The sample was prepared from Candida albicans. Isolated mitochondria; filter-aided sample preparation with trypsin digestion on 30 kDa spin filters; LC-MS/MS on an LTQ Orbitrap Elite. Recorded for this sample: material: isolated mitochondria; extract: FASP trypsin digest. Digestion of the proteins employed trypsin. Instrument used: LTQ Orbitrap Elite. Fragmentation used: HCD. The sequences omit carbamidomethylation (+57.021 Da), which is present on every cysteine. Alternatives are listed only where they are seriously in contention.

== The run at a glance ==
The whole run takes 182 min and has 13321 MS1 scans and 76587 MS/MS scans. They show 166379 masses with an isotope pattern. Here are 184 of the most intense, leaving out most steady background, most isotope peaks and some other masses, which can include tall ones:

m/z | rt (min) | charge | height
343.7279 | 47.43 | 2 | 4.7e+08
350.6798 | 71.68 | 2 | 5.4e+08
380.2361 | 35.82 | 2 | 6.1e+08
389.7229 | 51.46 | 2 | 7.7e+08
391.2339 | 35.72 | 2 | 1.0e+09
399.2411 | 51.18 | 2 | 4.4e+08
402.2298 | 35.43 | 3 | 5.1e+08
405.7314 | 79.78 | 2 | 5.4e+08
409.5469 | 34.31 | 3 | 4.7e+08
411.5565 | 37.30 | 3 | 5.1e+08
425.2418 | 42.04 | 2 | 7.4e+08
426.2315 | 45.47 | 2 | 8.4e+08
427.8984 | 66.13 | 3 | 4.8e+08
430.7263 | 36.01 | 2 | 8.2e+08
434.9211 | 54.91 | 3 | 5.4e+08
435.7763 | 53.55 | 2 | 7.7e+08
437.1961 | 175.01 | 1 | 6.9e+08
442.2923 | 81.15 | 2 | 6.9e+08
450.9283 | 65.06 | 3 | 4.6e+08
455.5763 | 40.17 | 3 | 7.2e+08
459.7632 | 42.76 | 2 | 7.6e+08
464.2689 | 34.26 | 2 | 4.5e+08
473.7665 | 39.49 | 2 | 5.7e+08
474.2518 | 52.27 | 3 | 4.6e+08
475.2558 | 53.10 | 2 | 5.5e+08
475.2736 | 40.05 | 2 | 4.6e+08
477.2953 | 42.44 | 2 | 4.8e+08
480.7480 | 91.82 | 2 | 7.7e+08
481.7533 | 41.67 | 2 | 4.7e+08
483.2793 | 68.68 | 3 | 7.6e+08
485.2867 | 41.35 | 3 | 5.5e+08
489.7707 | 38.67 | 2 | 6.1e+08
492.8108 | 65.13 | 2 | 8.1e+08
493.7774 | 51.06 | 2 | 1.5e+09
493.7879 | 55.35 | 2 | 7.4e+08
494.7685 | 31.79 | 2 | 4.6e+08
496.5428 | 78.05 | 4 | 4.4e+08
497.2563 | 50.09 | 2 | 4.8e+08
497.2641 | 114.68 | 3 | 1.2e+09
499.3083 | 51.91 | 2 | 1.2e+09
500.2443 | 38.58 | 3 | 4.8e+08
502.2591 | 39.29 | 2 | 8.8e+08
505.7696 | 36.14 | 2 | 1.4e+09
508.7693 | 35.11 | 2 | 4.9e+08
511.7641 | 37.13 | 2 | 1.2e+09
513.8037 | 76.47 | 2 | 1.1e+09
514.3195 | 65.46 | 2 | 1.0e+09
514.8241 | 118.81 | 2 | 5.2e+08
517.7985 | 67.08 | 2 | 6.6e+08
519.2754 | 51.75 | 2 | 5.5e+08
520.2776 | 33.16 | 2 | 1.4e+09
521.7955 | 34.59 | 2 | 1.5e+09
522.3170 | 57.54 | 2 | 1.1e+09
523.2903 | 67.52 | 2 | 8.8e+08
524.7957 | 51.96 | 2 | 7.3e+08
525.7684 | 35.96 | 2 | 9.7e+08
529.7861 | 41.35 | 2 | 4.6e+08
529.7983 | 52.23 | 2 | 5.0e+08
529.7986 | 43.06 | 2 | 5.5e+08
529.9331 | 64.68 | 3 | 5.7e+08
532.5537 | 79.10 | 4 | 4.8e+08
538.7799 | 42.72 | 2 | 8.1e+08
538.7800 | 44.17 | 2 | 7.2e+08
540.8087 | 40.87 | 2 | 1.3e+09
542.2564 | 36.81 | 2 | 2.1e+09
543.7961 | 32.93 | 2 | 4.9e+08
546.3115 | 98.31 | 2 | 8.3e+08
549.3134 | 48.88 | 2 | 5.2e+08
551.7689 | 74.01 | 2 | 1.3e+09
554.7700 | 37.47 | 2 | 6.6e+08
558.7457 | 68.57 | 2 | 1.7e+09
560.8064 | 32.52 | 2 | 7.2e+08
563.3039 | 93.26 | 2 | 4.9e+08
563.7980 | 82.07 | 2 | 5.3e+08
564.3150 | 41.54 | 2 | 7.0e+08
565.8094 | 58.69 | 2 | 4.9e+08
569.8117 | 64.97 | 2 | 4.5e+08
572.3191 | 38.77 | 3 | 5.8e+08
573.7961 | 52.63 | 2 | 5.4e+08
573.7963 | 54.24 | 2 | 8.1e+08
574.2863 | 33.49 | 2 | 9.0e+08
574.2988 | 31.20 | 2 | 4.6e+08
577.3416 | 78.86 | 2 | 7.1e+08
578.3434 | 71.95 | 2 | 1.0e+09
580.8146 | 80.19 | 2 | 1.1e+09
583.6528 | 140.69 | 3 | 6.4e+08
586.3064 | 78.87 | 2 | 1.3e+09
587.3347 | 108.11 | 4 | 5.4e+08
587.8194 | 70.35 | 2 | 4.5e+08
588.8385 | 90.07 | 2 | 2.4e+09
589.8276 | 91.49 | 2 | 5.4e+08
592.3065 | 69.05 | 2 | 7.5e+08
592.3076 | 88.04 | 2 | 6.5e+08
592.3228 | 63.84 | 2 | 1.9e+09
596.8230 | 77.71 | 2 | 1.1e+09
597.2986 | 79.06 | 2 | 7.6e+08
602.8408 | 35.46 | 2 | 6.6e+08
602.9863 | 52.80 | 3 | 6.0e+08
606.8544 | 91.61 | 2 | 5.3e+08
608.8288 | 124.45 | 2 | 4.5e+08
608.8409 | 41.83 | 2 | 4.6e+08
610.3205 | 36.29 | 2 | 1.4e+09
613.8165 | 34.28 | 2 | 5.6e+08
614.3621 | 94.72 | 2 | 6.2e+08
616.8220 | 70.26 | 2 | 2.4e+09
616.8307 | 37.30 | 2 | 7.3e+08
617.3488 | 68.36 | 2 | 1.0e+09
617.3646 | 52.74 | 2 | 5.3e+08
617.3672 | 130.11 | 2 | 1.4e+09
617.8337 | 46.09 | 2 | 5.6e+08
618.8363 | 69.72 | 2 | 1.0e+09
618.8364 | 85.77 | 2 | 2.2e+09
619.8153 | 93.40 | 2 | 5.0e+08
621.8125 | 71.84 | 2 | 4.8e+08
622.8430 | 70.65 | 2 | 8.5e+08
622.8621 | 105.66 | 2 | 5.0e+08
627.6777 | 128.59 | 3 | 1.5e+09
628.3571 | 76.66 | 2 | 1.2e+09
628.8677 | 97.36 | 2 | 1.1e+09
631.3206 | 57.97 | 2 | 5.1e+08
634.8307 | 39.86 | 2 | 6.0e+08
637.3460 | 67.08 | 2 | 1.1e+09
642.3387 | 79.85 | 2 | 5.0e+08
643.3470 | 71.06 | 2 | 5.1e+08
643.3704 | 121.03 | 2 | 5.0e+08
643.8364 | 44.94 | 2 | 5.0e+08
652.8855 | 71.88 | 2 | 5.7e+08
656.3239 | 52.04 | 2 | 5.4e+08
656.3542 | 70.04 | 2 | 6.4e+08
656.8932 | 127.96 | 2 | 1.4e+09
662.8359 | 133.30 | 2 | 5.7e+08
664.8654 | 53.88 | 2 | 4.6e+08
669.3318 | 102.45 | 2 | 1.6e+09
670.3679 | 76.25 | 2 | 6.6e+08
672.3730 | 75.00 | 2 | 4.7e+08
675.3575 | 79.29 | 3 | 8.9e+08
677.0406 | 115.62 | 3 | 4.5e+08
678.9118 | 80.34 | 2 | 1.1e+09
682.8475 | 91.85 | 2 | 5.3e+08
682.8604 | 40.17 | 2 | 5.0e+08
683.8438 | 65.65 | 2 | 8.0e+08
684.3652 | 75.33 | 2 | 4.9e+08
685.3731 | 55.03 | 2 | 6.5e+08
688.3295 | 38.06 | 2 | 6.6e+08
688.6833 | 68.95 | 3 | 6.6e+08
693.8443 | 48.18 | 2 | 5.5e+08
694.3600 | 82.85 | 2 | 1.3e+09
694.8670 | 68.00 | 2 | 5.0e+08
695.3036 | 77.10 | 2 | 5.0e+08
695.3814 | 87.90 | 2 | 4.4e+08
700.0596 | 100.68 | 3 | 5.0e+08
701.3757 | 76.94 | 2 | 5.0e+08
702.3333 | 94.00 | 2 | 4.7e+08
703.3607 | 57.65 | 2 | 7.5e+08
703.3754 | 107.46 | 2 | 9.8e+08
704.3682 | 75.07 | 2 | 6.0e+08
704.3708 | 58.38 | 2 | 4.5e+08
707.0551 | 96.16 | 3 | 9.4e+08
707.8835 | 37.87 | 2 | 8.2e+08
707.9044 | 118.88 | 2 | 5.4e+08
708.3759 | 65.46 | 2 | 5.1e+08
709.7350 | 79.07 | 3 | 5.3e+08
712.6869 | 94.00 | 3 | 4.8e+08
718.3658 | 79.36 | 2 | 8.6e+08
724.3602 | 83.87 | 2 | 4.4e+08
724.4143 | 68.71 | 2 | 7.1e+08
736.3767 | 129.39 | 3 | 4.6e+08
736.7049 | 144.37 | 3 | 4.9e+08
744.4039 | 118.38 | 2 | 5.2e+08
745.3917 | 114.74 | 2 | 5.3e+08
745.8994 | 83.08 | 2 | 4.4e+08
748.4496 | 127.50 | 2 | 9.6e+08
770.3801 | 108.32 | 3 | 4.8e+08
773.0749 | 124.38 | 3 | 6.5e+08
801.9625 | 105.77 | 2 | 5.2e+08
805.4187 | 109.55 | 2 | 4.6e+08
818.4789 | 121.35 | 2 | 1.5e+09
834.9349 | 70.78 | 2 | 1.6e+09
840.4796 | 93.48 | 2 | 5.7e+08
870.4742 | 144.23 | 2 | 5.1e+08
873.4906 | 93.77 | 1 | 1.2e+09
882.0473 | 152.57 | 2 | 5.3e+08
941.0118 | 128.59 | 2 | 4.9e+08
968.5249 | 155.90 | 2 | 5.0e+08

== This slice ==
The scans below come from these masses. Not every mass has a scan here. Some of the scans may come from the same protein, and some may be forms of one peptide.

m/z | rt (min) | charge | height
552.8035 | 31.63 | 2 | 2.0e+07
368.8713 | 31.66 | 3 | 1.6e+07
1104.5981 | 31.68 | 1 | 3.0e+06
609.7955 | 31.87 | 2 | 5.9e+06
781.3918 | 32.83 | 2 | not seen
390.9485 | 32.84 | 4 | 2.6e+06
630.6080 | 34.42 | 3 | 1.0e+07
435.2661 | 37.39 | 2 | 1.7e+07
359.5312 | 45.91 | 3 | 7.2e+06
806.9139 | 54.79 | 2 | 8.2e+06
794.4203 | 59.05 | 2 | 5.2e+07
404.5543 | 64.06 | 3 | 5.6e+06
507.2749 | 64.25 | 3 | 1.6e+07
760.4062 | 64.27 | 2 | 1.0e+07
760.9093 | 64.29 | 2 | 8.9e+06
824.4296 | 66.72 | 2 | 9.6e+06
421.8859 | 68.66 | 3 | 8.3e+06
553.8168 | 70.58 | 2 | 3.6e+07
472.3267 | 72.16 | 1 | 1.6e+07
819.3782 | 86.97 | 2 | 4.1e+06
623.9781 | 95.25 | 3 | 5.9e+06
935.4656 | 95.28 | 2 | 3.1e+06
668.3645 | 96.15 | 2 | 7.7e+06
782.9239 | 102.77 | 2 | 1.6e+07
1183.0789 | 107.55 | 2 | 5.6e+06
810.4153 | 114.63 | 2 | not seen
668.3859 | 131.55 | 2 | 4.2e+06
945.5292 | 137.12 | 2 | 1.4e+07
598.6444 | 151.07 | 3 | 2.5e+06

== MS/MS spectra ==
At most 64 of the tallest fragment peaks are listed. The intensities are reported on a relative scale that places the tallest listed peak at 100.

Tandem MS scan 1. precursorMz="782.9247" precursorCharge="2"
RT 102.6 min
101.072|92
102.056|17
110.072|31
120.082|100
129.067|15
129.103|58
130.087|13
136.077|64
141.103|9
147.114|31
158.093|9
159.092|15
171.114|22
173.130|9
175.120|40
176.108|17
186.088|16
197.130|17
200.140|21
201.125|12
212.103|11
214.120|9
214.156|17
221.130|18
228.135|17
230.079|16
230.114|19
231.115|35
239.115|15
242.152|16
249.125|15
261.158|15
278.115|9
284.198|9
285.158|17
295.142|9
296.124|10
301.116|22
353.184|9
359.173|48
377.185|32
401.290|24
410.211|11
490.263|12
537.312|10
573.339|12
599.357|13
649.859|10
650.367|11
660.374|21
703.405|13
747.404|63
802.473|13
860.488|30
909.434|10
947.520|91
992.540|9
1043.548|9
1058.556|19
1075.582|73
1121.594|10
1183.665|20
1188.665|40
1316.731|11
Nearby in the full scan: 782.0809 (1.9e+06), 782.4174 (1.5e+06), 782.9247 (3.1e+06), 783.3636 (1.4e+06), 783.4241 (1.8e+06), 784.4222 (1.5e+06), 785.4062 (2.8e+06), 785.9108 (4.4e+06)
What each peak is:
175.120  y1 +R
401.290  y3 +IL
573.339  y5 +GD
660.374  y6 +S
747.404  y7 +S
860.488  y8 +L
947.520  y9 +S
1075.582  y10 +Q
1188.665  y11 +L
1316.731  y12 +Q
249.125  b2 +FT
377.185  b3 +Q
158.093  y1-NH3
1058.556  y10-NH3
649.859  y12-H2O++
231.115  b2-H2O
359.173  b3-H2O
221.130  a2
173.130  int. SL-CO
201.125  int. SL
212.103  int. TQ-H2O
214.156  int. QL-CO
230.114  int. TQ
242.152  int. QL
101.072  Q immonium
120.082  F immonium
650.367  y12-H2O++ iso1
Interpretation: FTQLQSLSSGDILR (confidence 0.99)
From: GTP:AMP phosphotransferase, mitochondrial (ADK2, A0A1D8PQH7)

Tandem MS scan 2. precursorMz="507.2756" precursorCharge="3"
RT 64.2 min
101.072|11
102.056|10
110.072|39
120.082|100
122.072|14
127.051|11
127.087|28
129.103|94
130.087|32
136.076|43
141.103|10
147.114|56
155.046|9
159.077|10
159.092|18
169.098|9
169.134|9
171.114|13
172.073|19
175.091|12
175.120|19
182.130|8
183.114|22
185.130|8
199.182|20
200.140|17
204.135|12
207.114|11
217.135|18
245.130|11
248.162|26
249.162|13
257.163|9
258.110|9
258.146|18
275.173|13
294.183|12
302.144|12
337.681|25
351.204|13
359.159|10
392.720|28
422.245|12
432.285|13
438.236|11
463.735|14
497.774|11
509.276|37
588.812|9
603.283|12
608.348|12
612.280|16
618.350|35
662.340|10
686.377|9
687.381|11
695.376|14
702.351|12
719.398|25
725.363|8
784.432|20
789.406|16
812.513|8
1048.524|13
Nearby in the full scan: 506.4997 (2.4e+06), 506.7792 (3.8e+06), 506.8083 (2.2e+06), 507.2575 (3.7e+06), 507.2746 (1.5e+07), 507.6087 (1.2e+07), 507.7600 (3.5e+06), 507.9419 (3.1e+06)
What each peak is:
147.114  y1 +K
248.162  y2 +T
432.285  y4 +AL
618.350  y6 +GE
719.398  y7 +T
1048.524  y10 +DDV
588.812  y11++ +K
702.351  b6
129.103  y1-H2O
130.087  y1-NH3
169.134  a2
258.110  int. GEA
258.146  int. VTG
359.159  int. KDD
603.283  int. PFKDD
102.056  E immonium
120.082  F immonium
Interpretation: VPFKDDVTGEALTK (confidence 0.99)
From: GTP:AMP phosphotransferase, mitochondrial (ADK2, A0A1D8PQH7)

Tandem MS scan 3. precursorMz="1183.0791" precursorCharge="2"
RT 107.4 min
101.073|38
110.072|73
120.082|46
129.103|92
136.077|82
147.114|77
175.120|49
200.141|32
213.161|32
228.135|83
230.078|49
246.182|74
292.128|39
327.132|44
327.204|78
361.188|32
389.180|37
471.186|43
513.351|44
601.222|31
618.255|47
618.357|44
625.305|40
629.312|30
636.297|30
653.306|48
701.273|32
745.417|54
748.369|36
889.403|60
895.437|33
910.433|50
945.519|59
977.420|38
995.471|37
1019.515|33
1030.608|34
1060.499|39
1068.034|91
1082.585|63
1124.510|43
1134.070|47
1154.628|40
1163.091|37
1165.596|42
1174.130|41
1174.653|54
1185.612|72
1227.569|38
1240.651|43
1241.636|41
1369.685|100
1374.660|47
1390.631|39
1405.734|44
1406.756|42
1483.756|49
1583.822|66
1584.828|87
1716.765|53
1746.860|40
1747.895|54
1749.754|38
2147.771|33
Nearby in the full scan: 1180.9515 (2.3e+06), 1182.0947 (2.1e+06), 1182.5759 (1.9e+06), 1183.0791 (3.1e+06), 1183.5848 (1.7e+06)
What each peak is:
147.114  y1 +K
246.182  y2 +V
745.417  y6
945.519  y8 +TV
1082.585  y9 +H
1240.651  y11 +SA
1369.685  y12 +E
1583.822  y14 +TI
1746.860  y15 +Y
1019.515  y18++ +SGF
1068.034  y19++ +P
230.078  b2 +ND
327.132  b3 +P
471.186  b5 +SG
618.255  b6 +F
1124.510  b10
129.103  y1-H2O
601.222  b6-NH3
977.420  b9-H2O
292.128  int. SGF
389.180  int. PSGF
101.073  Q immonium
110.072  H immonium
120.082  F immonium
136.077  Y immonium
1584.828  y14 iso1
Interpretation: NDPSGFYTIESAHTVEEQIVK with an M+1 precursor (confidence 0.99)
From: Heat shock protein homolog SSE1 (MSI3, Q96VB9)

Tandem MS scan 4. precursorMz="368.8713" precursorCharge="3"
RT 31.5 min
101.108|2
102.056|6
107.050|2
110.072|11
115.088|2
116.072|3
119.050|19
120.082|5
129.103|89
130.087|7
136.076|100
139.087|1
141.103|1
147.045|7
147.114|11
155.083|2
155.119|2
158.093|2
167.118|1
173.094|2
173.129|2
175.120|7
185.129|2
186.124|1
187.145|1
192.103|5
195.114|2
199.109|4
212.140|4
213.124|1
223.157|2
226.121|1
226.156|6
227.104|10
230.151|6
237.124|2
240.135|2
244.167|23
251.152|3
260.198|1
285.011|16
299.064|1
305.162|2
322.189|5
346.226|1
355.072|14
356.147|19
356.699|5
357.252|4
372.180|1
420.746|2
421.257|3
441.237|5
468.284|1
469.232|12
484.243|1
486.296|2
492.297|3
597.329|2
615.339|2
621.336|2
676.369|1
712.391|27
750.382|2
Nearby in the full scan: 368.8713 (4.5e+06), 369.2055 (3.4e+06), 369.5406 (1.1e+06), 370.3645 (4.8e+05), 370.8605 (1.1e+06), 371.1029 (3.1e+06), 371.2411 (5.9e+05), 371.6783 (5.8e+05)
What each peak is:
147.114  y1 +K
244.167  y2 +P
357.252  y3 +L
486.296  y4 +E
615.339  y5 +E
712.391  y6 +P
356.699  y6++
420.746  y7++ +K
129.103  y1-H2O
130.087  y1-NH3
226.156  y2-H2O
468.284  y4-H2O
597.329  y5-H2O
237.124  a2
356.147  int. PEE
372.180  int. EEL
469.232  int. PEEL
484.243  int. KPEE
101.108  K immonium
102.056  E immonium
136.076  Y immonium
Interpretation: YTKPEELPK (confidence 0.99)
From: Heat shock protein homolog SSE1 (MSI3, Q96VB9)

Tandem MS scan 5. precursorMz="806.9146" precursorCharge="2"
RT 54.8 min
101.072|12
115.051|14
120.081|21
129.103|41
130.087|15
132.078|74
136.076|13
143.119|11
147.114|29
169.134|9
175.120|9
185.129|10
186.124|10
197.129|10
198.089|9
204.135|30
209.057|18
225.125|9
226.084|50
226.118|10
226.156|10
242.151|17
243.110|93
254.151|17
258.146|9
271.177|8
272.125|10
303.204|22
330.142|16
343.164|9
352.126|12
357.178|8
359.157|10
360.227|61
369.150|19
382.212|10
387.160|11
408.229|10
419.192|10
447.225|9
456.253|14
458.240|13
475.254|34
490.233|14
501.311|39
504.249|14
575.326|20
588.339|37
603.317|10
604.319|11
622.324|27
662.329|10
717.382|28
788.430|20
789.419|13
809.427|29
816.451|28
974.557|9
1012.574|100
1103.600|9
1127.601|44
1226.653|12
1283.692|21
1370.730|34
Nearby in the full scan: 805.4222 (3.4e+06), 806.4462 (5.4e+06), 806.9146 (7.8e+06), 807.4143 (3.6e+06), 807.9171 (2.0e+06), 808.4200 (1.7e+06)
What each peak is:
147.114  y1 +K
303.204  y3 +GV
501.311  y5 +PT
588.339  y6 +S
717.382  y7 +E
816.451  y8 +V
1012.574  y10 +PV
1127.601  y11 +D
1283.692  y13 +GV
1370.730  y14 +S
243.110  b2 +NQ
330.142  b3 +S
387.160  b4 +G
129.103  y1-H2O
130.087  y1-NH3
226.084  b2-NH3
369.150  b4-H2O
169.134  int. PV-CO
197.129  int. PV
258.146  int. TGV
272.125  int. GVD
343.164  int. SPTG
359.157  int. SGVD
101.072  Q immonium
Interpretation: NQSGVDPVVESPTGVK (confidence 0.98)
From: Aspartate--tRNA ligase (CAALFM_C104030WA, A0A1D8PD81)

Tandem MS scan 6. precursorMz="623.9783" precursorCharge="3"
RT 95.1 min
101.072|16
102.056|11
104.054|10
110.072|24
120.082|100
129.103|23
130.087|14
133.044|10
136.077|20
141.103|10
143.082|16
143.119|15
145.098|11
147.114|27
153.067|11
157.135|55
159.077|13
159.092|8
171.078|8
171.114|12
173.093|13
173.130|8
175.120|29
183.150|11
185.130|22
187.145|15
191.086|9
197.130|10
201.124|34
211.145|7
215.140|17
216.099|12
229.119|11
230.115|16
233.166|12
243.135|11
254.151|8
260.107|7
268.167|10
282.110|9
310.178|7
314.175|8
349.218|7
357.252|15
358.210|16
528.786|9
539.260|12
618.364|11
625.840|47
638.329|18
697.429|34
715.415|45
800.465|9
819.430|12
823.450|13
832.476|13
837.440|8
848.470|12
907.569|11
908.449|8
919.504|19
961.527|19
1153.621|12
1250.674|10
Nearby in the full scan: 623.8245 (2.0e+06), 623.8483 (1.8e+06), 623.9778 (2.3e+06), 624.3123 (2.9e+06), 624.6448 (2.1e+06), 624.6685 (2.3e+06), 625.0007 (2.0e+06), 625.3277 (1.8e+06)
What each peak is:
175.120  y1 +R
848.470  y8
919.504  y9 +A
528.786  y10++ +H
1153.621  y11 +P
1250.674  y12 +P
625.840  y12++
185.130  b2 +AL
254.151  b3-H2O
157.135  a2
104.054  M immonium
110.072  H immonium
120.082  F immonium
133.044  C(cam) immonium
Interpretation: ALSMGCPPHAGLALGFDR (confidence 0.90)
From: Aspartate--tRNA ligase (CAALFM_C104030WA, A0A1D8PD81)

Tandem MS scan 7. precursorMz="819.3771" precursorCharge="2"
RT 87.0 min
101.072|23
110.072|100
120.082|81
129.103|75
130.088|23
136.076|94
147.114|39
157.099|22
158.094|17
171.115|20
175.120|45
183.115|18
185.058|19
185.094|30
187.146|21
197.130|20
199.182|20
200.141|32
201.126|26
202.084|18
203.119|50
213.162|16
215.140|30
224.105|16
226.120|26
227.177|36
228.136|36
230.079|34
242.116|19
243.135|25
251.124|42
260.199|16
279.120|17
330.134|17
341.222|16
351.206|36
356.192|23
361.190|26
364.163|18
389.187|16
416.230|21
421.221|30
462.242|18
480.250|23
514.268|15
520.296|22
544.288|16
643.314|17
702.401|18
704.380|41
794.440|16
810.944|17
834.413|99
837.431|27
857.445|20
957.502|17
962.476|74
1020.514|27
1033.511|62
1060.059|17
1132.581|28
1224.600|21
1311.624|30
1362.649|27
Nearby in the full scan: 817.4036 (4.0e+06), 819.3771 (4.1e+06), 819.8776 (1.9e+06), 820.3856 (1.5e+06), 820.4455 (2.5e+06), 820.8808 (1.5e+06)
What each peak is:
356.192  y3 +HTV
514.268  y5 +SA
643.314  y6 +E
857.445  y8 +TI
1020.514  y9 +Y
1224.600  y11 +GF
1311.624  y12 +S
230.079  b2 +ND
201.126  y2-H2O
202.084  a2
224.105  int. PSG-H2O
242.116  int. PSG
389.187  int. PSGF
110.072  H immonium
120.082  F immonium
136.076  Y immonium
Interpretation: NDPSGFYTIESAHTV (confidence 0.90)
From: Heat shock protein homolog SSE1 (MSI3, Q96VB9)

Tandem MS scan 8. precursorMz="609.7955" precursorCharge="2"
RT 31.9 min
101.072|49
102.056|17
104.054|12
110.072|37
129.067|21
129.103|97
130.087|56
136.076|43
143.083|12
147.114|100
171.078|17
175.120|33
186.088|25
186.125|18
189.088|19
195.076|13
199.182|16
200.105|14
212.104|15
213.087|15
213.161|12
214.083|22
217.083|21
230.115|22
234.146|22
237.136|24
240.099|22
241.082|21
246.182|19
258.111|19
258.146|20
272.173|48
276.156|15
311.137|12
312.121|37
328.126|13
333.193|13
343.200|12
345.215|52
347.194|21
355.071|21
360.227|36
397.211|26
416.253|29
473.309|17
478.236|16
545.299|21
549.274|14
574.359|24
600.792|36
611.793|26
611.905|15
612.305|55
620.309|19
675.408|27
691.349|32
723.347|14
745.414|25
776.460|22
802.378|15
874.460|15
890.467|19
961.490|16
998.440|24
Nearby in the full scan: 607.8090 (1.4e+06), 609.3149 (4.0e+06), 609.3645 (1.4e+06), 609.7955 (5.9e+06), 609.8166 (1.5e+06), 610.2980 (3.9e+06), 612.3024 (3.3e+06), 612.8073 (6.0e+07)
What each peak is:
147.114  y1 +K
276.156  y2 +E
347.194  y3 +A
478.236  y4 +M
549.274  y5 +A
620.309  y6 +A
691.349  y7 +A
961.490  y10 +AAQ
258.111  b2 +QE
129.103  y1-H2O
130.087  y1-NH3
258.146  y2-H2O
802.378  y8-NH3
240.099  b2-H2O
241.082  b2-NH3
311.137  b3-H2O
312.121  b3-NH3
723.347  b8-H2O
101.072  a1
230.115  a2
600.792  precursor-H2O++
102.056  E immonium
104.054  M immonium
Interpretation: QEAAQAAAMAEK (confidence 0.99)
From: Heat shock protein homolog SSE1 (MSI3, Q96VB9)
Another precursor seems to contribute: TDQESIEAPTK (2+), giving b2 217.083, y3 345.215, y4 416.253, y5 545.299, y7 745.414, y8 874.460

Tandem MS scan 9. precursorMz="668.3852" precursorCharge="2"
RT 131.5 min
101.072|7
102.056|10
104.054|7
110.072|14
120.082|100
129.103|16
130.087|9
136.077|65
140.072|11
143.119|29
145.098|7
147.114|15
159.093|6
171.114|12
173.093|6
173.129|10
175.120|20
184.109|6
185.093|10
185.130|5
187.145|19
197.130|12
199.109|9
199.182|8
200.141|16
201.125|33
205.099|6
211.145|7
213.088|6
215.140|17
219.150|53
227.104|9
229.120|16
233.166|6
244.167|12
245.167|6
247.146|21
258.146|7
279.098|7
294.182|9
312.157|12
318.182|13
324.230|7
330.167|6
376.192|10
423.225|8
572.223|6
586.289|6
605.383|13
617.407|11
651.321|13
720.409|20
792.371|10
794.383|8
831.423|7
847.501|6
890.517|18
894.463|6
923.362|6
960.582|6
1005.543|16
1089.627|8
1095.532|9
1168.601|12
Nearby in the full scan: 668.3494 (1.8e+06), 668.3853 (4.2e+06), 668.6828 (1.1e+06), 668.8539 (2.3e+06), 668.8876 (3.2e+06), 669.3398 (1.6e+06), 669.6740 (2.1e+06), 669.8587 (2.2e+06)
What each peak is:
147.114  y1 +K
294.182  y2 +F
617.407  y5 +PLL
847.501  y7 +ET
960.582  y8 +I
1089.627  y9 +E
247.146  b2 +FV
376.192  b3 +E
129.103  y1-H2O
130.087  y1-NH3
219.150  a2
324.230  int. PLL
102.056  E immonium
120.082  F immonium
Interpretation: FVEIETPLLFK (confidence 0.90)
From: Aspartate--tRNA ligase (CAALFM_C104030WA, A0A1D8PD81)

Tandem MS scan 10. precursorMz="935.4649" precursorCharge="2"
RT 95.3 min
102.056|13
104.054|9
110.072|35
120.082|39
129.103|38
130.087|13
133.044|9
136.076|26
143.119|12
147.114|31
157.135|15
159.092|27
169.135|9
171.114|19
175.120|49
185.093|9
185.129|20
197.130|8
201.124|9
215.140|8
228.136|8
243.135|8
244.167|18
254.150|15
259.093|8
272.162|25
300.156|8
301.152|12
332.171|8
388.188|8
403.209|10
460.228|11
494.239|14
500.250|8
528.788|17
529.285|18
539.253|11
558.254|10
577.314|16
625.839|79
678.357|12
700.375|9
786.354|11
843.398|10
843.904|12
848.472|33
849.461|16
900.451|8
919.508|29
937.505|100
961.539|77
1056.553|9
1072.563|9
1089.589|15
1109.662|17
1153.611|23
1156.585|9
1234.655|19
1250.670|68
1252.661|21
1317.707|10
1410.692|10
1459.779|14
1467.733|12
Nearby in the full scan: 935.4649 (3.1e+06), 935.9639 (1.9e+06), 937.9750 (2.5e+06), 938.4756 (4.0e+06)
Same neutral mass as scan 6, in a different charge state and at about the same time. Shared peaks include scan 6's b2, y1, y8, y9, y10++, y11, y12 and y12++.
What each peak is:
175.120  y1 +R
494.239  y4 +GFD
678.357  y6 +AL
848.472  y8 +GL
919.508  y9 +A
1056.553  y10 +H
528.788  y10++
1153.611  y11 +P
577.314  y11++
1250.670  y12 +P
625.839  y12++
1410.692  y13 +C
1467.733  y14 +G
843.398  y16++ +SM
185.129  b2 +AL
272.162  b3 +S
403.209  b4 +M
460.228  b5 +G
254.150  b3-H2O
157.135  a2
244.167  a3
143.119  int. GL-CO
171.114  int. GL
201.124  int. LS
332.171  int. PPH
104.054  M immonium
110.072  H immonium
120.082  F immonium
133.044  C(cam) immonium
529.285  y10++ iso1
843.904  y16++ iso1
Interpretation: ALSMGCPPHAGLALGFDR (confidence 0.99)
From: Aspartate--tRNA ligase (CAALFM_C104030WA, A0A1D8PD81)

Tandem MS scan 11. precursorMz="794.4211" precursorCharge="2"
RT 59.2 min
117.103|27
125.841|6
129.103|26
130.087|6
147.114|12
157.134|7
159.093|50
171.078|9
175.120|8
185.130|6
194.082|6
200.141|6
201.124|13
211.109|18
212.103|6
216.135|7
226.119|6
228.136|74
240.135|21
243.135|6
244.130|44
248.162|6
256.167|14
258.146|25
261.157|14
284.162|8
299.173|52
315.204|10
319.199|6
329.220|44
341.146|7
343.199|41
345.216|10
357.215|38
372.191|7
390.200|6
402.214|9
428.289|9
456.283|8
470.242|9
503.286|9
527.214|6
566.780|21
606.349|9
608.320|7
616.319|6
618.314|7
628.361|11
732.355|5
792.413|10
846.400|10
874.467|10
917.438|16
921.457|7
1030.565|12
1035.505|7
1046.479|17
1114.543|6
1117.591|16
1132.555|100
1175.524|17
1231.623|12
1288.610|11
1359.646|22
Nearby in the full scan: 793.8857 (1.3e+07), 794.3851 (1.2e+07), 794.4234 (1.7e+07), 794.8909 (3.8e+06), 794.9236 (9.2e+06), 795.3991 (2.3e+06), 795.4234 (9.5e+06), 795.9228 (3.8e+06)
What each peak is:
147.114  y1 +K
248.162  y2 +T
319.199  y3 +A
606.349  y6 +SSI
792.413  y8 +GE
921.457  y9 +E
1035.505  y10 +N
1132.555  y11 +P
566.780  y11++
1231.623  y12 +V
616.319  y12++
201.124  b2 +IS
258.146  b3 +G
357.215  b4 +V
456.283  b5 +V
129.103  y1-H2O
130.087  y1-NH3
1114.543  y11-H2O
240.135  b3-H2O
329.220  a4
428.289  a5
226.119  int. SGV-H2O
244.130  int. SGV
256.167  int. GVV
341.146  int. PNE
343.199  int. SGVV
527.214  int. PNEGE
Interpretation: ISGVVPNEGESSIATK (confidence 0.99)
From: Heat shock protein homolog SSE1 (MSI3, Q96VB9)
Another precursor seems to contribute: VQALEEANNDLENK (2+), giving b2 228.136, y2 261.157, b3 299.173, y3 390.200, y4 503.286, y5 618.314, y6 732.355, y7 846.400, y8 917.438, y9 1046.479, y10 1175.524, y11 1288.610, y12 1359.646

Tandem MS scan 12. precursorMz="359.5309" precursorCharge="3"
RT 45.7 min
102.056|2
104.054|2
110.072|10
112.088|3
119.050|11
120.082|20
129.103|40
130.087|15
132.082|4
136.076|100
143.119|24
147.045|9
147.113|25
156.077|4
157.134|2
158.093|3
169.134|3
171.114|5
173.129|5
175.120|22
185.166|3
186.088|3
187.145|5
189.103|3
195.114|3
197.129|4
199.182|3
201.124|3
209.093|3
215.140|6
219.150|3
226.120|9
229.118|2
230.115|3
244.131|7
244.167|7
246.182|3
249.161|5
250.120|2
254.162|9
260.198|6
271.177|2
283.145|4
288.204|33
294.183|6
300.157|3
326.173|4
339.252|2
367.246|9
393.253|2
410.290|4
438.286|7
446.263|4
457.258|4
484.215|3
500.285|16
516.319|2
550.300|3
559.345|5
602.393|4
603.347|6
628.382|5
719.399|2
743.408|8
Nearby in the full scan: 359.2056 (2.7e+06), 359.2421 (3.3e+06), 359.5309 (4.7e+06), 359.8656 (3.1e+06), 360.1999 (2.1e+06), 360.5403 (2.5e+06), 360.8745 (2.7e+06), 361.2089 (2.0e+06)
What each peak is:
175.120  y1 +R
288.204  y2 +L
500.285  y4 +PD
628.382  y5 +K
743.408  y6 +D
457.258  y8++ +GI
158.093  y1-NH3
271.177  y2-NH3
326.173  int. PDL
112.088  R-NH3 immonium
136.076  Y immonium
Interpretation: YGIDKPDLR (confidence 0.99)
From: Aspartate--tRNA ligase (CAALFM_C104030WA, A0A1D8PD81)

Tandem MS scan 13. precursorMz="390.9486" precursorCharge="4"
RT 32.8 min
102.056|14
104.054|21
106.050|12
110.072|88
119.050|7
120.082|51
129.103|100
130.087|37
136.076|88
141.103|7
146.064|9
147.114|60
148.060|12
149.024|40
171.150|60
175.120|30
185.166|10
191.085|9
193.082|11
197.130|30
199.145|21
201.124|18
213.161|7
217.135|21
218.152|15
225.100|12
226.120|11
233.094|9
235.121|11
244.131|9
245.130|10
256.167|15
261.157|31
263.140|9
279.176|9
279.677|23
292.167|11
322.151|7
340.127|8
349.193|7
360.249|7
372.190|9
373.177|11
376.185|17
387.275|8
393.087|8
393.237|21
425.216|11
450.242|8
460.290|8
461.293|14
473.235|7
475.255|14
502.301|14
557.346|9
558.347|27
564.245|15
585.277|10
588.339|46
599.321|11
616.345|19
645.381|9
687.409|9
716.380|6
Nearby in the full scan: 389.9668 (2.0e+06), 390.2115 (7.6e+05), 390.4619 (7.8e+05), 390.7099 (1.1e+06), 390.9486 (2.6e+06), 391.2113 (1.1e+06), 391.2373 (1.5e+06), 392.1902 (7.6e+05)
What each peak is:
147.114  y1 +K
218.152  y2 +A
349.193  y3 +M
450.242  y4 +T
129.103  y1-H2O
130.087  y1-NH3
201.124  y2-NH3
102.056  E immonium
104.054  M immonium
110.072  H immonium
120.082  F immonium
Interpretation: KFESTHHPFTMAK (confidence 0.60)
From: Aspartate--tRNA ligase (CAALFM_C104030WA, A0A1D8PD81), if the peptide is right

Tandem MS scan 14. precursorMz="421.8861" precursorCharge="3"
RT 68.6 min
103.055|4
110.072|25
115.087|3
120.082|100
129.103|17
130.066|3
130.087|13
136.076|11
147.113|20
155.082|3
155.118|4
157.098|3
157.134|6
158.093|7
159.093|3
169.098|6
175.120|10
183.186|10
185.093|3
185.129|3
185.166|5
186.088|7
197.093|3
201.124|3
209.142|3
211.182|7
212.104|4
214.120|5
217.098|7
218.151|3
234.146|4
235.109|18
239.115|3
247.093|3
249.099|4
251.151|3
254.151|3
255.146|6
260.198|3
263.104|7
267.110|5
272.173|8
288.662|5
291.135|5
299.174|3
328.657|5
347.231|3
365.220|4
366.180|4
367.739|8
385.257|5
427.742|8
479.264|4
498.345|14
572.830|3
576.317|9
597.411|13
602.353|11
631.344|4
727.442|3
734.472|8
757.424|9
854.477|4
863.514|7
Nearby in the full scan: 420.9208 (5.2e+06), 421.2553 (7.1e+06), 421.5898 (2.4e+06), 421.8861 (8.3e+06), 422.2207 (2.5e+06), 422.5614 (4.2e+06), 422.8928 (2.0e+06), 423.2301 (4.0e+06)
What each peak is:
147.113  y1 +K
260.198  y2 +I
757.424  y7
854.477  y8 +P
427.742  y8++
263.104  b2 +FD
129.103  y1-H2O
130.087  y1-NH3
235.109  a2
157.098  int. PS-CO
185.093  int. PS
239.115  int. TH
110.072  H immonium
120.082  F immonium
Interpretation: FDFPSATHTIK (confidence 0.99)
From: Aspartate--tRNA ligase (CAALFM_C104030WA, A0A1D8PD81)

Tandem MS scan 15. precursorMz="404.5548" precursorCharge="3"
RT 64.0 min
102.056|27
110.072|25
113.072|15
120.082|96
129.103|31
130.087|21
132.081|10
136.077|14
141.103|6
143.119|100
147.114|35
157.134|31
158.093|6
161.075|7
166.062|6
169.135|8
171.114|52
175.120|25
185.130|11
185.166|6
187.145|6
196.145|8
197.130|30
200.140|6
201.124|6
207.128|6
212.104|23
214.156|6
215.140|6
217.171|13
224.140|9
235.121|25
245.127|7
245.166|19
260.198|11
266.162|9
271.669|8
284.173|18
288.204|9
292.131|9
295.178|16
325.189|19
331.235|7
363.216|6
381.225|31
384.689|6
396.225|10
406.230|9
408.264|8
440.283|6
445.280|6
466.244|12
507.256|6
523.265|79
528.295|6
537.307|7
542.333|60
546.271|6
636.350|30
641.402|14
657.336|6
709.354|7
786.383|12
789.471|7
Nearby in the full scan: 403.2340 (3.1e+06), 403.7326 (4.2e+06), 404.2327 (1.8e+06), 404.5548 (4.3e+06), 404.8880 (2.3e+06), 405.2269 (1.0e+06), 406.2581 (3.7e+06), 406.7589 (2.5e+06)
What each peak is:
147.114  y1 +K
284.173  y2 +H
381.225  y3 +P
528.295  y4 +F
657.336  y5 +E
786.383  y6 +E
129.103  y1-H2O
130.087  y1-NH3
266.162  y2-H2O
363.216  y3-H2O
384.689  y6-H2O++
224.140  b2-H2O
295.178  b3-H2O
408.264  b4-H2O
537.307  b5-H2O
214.156  a2
102.056  E immonium
110.072  H immonium
120.082  F immonium
Interpretation: QLAIEEFPHK (confidence 0.99)
From: Aspartate--tRNA ligase (CAALFM_C104030WA, A0A1D8PD81)

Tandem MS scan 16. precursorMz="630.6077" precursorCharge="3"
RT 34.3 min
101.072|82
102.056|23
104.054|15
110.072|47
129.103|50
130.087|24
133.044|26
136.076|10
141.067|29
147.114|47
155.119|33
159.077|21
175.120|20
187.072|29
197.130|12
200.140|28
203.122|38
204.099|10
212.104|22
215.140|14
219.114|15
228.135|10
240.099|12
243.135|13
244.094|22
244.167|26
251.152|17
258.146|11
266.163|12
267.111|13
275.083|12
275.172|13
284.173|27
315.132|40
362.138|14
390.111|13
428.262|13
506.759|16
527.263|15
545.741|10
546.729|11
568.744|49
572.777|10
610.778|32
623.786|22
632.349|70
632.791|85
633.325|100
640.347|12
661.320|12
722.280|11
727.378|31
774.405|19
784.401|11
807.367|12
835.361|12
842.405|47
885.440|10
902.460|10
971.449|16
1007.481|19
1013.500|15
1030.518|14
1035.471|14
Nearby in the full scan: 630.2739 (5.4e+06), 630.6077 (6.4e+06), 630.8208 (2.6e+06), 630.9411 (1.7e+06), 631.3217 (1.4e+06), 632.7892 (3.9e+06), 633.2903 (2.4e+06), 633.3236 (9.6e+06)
What each peak is: none made
Interpretation: unidentified

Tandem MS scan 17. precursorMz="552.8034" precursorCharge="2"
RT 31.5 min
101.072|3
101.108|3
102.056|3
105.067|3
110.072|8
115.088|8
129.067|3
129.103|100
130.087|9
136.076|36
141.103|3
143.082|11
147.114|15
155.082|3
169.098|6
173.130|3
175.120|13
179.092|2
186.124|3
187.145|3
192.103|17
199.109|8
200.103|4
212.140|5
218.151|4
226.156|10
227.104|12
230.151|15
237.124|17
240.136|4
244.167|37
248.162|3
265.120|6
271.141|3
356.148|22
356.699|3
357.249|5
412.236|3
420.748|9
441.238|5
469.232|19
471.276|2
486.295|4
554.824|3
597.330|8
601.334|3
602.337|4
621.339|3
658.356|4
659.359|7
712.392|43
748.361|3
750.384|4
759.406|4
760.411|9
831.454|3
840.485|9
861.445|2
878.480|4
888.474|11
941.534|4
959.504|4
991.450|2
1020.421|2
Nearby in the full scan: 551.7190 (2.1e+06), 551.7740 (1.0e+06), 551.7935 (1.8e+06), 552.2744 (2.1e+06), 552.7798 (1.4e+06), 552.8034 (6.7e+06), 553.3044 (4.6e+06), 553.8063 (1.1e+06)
Same neutral mass as scan 4, in a different charge state and at about the same time. Shared peaks include scan 4's y1, y2, y3, y4, y6, y6++ and y7++.
What each peak is:
147.114  y1 +K
244.167  y2 +P
357.249  y3 +L
486.295  y4 +E
712.392  y6 +PE
356.699  y6++
840.485  y7 +K
420.748  y7++
941.534  y8 +T
471.276  y8++
265.120  b2 +YT
748.361  b6
861.445  b7 +L
129.103  y1-H2O
130.087  y1-NH3
226.156  y2-H2O
597.330  y5-H2O
412.236  y7-NH3++
237.124  a2
356.148  int. PEE
469.232  int. PEEL
101.108  K immonium
102.056  E immonium
136.076  Y immonium
Interpretation: YTKPEELPK (confidence 0.99)
From: Heat shock protein homolog SSE1 (MSI3, Q96VB9)

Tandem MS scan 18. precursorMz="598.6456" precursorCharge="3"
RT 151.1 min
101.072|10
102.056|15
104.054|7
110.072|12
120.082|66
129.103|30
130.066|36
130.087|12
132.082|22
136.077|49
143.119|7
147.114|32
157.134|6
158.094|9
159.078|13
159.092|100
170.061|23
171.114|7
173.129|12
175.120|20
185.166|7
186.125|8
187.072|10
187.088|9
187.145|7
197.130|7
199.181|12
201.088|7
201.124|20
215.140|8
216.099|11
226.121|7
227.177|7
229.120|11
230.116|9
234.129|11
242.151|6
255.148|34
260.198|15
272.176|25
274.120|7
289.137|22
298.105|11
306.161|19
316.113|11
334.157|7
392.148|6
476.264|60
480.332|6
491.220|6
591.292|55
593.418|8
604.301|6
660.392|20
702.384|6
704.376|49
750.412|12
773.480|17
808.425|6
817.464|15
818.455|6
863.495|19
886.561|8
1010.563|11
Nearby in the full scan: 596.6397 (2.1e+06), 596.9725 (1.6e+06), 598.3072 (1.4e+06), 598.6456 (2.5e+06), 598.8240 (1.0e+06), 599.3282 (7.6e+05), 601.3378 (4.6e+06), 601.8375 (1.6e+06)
What each peak is:
175.120  y1 +R
272.176  y2 +P
476.264  y4 +GF
591.292  y5 +D
704.376  y6 +L
817.464  y7 +L
158.094  y1-NH3
255.148  y2-NH3
101.072  Q immonium
120.082  F immonium
159.092  W immonium
Interpretation: WLTQSSSWLLDGFPR with an M+1 precursor (confidence 0.90)
From: GTP:AMP phosphotransferase, mitochondrial (ADK2, A0A1D8PQH7)

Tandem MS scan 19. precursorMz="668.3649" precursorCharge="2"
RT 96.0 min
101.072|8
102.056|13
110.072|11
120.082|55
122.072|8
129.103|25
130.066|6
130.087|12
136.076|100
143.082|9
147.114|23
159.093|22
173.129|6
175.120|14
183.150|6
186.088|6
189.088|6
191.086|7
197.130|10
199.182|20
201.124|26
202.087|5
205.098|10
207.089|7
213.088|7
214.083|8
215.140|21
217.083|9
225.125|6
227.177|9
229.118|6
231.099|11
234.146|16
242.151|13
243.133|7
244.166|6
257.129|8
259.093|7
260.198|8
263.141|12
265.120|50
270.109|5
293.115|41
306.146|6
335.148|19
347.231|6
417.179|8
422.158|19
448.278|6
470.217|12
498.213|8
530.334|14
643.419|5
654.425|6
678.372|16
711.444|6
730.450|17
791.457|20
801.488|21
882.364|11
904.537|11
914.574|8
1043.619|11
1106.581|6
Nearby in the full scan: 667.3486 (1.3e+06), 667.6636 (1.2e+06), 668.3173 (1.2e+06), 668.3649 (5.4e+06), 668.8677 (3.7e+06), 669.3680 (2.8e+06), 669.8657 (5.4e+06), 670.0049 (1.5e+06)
What each peak is:
147.114  y1 +K
260.198  y2 +I
530.334  y5 +GNV
643.419  y6 +I
730.450  y7 +S
801.488  y8 +A
914.574  y9 +L
1043.619  y10 +E
293.115  b2 +YE
422.158  b3 +E
129.103  y1-H2O
130.087  y1-NH3
265.120  a2
102.056  E immonium
136.076  Y immonium
Interpretation: YEELASIGNVIK (confidence 0.99)
From: Heat shock protein homolog SSE1 (MSI3, Q96VB9)

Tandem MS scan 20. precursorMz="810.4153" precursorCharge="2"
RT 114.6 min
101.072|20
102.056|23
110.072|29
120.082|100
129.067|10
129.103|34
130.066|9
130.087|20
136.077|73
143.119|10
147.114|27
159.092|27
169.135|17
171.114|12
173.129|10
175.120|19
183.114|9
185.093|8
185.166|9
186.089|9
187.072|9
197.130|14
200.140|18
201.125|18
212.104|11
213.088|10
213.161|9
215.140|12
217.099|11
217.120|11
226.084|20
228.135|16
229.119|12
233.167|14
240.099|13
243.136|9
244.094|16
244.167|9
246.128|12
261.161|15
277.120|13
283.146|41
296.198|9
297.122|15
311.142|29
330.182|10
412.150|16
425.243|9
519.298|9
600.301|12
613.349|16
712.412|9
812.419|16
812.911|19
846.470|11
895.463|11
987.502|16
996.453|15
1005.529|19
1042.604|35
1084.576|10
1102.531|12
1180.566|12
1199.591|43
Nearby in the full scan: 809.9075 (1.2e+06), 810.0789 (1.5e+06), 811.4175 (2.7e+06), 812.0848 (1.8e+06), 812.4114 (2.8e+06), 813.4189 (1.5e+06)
What each peak is:
147.114  y1 +K
519.298  y4 +CVL
846.470  y7 +VEV
1042.604  y9 +PV
244.094  b2 +EN
129.103  y1-H2O
130.087  y1-NH3
226.084  b2-H2O
297.122  b3-H2O
412.150  b4-H2O
102.056  a1
296.198  int. PVV
425.243  int. PVVE
120.082  F immonium
Interpretation: ENADFPVVEVCVLK with an M+1 precursor (confidence 0.85)
From: Aspartate--tRNA ligase (CAALFM_C104030WA, A0A1D8PD81)

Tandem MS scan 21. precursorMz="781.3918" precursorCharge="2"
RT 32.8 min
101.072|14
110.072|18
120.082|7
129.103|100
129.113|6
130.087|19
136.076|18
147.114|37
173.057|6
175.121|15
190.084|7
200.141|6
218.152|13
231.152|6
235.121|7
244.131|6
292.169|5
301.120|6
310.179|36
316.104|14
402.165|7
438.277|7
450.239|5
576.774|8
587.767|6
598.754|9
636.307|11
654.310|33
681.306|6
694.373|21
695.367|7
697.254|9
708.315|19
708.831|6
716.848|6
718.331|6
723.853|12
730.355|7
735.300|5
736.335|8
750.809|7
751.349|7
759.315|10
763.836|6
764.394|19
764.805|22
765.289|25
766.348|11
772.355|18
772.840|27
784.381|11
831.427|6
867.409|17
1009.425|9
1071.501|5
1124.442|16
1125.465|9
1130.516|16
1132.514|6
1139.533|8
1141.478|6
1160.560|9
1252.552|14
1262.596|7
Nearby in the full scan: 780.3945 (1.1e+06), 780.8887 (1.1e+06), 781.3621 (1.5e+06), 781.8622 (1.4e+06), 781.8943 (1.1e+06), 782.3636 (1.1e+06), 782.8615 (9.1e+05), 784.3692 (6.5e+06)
What each peak is:
147.114  y1 +K
218.152  y2 +A
450.239  y4 +TM
694.373  y6 +PF
831.427  y7 +H
716.848  y12++
730.355  b6
867.409  b7 +H
129.103  y1-H2O
130.087  y1-NH3
200.141  y2-H2O
1139.533  y10-NH3
708.315  y12-NH3++
110.072  H immonium
120.082  F immonium
Interpretation: KFESTHHPFTMAK with an M+1 precursor (confidence 0.99)
From: Aspartate--tRNA ligase (CAALFM_C104030WA, A0A1D8PD81)

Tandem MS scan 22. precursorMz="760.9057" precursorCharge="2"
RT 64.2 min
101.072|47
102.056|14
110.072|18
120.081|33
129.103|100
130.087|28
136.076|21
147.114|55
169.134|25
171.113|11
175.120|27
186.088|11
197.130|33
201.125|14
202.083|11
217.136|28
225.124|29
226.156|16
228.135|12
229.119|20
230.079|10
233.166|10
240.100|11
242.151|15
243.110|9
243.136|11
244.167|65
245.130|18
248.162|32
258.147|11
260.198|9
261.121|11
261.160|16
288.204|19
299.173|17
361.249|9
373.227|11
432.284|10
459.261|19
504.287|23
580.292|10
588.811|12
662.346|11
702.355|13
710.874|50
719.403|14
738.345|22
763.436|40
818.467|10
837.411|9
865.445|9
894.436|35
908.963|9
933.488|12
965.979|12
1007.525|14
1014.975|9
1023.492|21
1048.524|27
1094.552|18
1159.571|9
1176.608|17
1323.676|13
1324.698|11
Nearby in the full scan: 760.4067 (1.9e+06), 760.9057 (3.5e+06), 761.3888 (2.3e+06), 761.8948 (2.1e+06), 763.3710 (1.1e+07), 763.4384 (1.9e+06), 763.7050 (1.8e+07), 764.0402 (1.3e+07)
What each peak is:
147.114  y1 +K
248.162  y2 +T
361.249  y3 +L
432.284  y4 +A
719.403  y7 +TGE
818.467  y8 +V
933.488  y9 +D
1048.524  y10 +D
1176.608  y11 +K
588.811  y11++
1323.676  y12 +F
662.346  y12++
710.874  y13++ +P
197.130  b2 +VP
702.355  b6
1159.571  b11
580.292  b11++
129.103  y1-H2O
130.087  y1-NH3
169.134  a2
258.147  int. VTG
373.227  int. PFK
102.056  E immonium
120.081  F immonium
Interpretation: VPFKDDVTGEALTK with an M+1 precursor (confidence 0.99)
From: GTP:AMP phosphotransferase, mitochondrial (ADK2, A0A1D8PQH7)

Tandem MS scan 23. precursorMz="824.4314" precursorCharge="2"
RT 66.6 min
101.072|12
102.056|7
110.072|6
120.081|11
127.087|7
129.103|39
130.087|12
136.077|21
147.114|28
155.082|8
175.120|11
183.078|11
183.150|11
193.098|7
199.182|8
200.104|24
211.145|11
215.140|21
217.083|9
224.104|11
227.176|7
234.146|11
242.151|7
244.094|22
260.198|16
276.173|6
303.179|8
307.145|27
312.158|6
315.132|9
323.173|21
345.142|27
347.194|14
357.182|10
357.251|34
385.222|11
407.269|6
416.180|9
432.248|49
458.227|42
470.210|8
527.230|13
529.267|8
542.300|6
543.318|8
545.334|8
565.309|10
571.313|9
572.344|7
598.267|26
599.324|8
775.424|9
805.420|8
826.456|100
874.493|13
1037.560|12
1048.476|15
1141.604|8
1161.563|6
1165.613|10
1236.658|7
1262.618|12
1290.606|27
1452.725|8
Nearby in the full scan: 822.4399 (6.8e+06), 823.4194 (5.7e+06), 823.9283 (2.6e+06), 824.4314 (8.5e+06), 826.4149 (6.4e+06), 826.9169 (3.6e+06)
What each peak is:
147.114  y1 +K
260.198  y2 +L
357.251  y3 +P
385.222  b3 +RLD
1048.476  b8
1161.563  b9 +I
1290.606  b10 +E
129.103  y1-H2O
130.087  y1-NH3
101.072  Q immonium
102.056  E immonium
136.077  Y immonium
Interpretation: RLDQYNEEIEPLK with an M+1 precursor (confidence 0.99)
From: GTP:AMP phosphotransferase, mitochondrial (ADK2, A0A1D8PQH7)

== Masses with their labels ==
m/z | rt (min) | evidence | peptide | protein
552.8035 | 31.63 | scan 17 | YTKPEELPK | MSI3
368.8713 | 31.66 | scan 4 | YTKPEELPK | MSI3
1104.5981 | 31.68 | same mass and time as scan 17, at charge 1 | YTKPEELPK | MSI3
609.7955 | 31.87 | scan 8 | QEAAQAAAMAEK | MSI3
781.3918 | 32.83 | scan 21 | KFESTHHPFTMAK with an M+1 precursor | Aspartate--tRNA ligase (A0A1D8PD81)
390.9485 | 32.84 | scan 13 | KFESTHHPFTMAK (uncertain) | Aspartate--tRNA ligase (A0A1D8PD81), if the peptide is right
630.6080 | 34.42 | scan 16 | unlabelled | -
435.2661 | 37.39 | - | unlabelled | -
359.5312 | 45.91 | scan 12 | YGIDKPDLR | Aspartate--tRNA ligase (A0A1D8PD81)
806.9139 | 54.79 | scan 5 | NQSGVDPVVESPTGVK | Aspartate--tRNA ligase (A0A1D8PD81)
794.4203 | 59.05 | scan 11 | ISGVVPNEGESSIATK | MSI3
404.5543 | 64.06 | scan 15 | QLAIEEFPHK | Aspartate--tRNA ligase (A0A1D8PD81)
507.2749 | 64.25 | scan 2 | VPFKDDVTGEALTK | ADK2
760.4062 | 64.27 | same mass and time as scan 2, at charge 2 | VPFKDDVTGEALTK | ADK2
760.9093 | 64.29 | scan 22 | VPFKDDVTGEALTK with an M+1 precursor | ADK2
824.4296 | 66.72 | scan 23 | RLDQYNEEIEPLK with an M+1 precursor | ADK2
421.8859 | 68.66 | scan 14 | FDFPSATHTIK | Aspartate--tRNA ligase (A0A1D8PD81)
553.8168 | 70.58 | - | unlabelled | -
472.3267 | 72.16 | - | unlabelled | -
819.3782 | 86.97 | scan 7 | NDPSGFYTIESAHTV | MSI3
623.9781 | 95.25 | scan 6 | ALSMGCPPHAGLALGFDR | Aspartate--tRNA ligase (A0A1D8PD81)
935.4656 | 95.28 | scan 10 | ALSMGCPPHAGLALGFDR | Aspartate--tRNA ligase (A0A1D8PD81)
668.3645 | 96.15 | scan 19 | YEELASIGNVIK | MSI3
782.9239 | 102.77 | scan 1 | FTQLQSLSSGDILR | ADK2
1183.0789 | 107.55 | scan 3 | NDPSGFYTIESAHTVEEQIVK with an M+1 precursor | MSI3
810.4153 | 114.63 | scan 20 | ENADFPVVEVCVLK with an M+1 precursor | Aspartate--tRNA ligase (A0A1D8PD81)
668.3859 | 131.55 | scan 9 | FVEIETPLLFK | Aspartate--tRNA ligase (A0A1D8PD81)
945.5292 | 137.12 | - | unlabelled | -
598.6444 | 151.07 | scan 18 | WLTQSSSWLLDGFPR with an M+1 precursor | ADK2

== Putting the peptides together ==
- Scans 1, 2, 18, 22 and 23: 4 peptides of GTP:AMP phosphotransferase, mitochondrial (ADK2, A0A1D8PQH7). These scans cover residues 27-40, 81-95, 152-165 and 177-189 of its 222 residues.
- Scans 3, 4, 7, 8, 11, 17 and 19: 6 peptides of Heat shock protein homolog SSE1 (MSI3, Q96VB9). These scans cover residues 446-454, 465-480, 485-505, 631-642 and 660-671 of its 701 residues.
- Scans 5, 6, 9, 10, 12, 14, 15, 20 and 21: 8 peptides of Aspartate--tRNA ligase (CAALFM_C104030WA, A0A1D8PD81). These scans cover residues 43-53, 213-223, 355-363, 379-392, 487-496, 557-569, 633-650 and 670-685 of its 698 residues. Scan 13 may belong here too.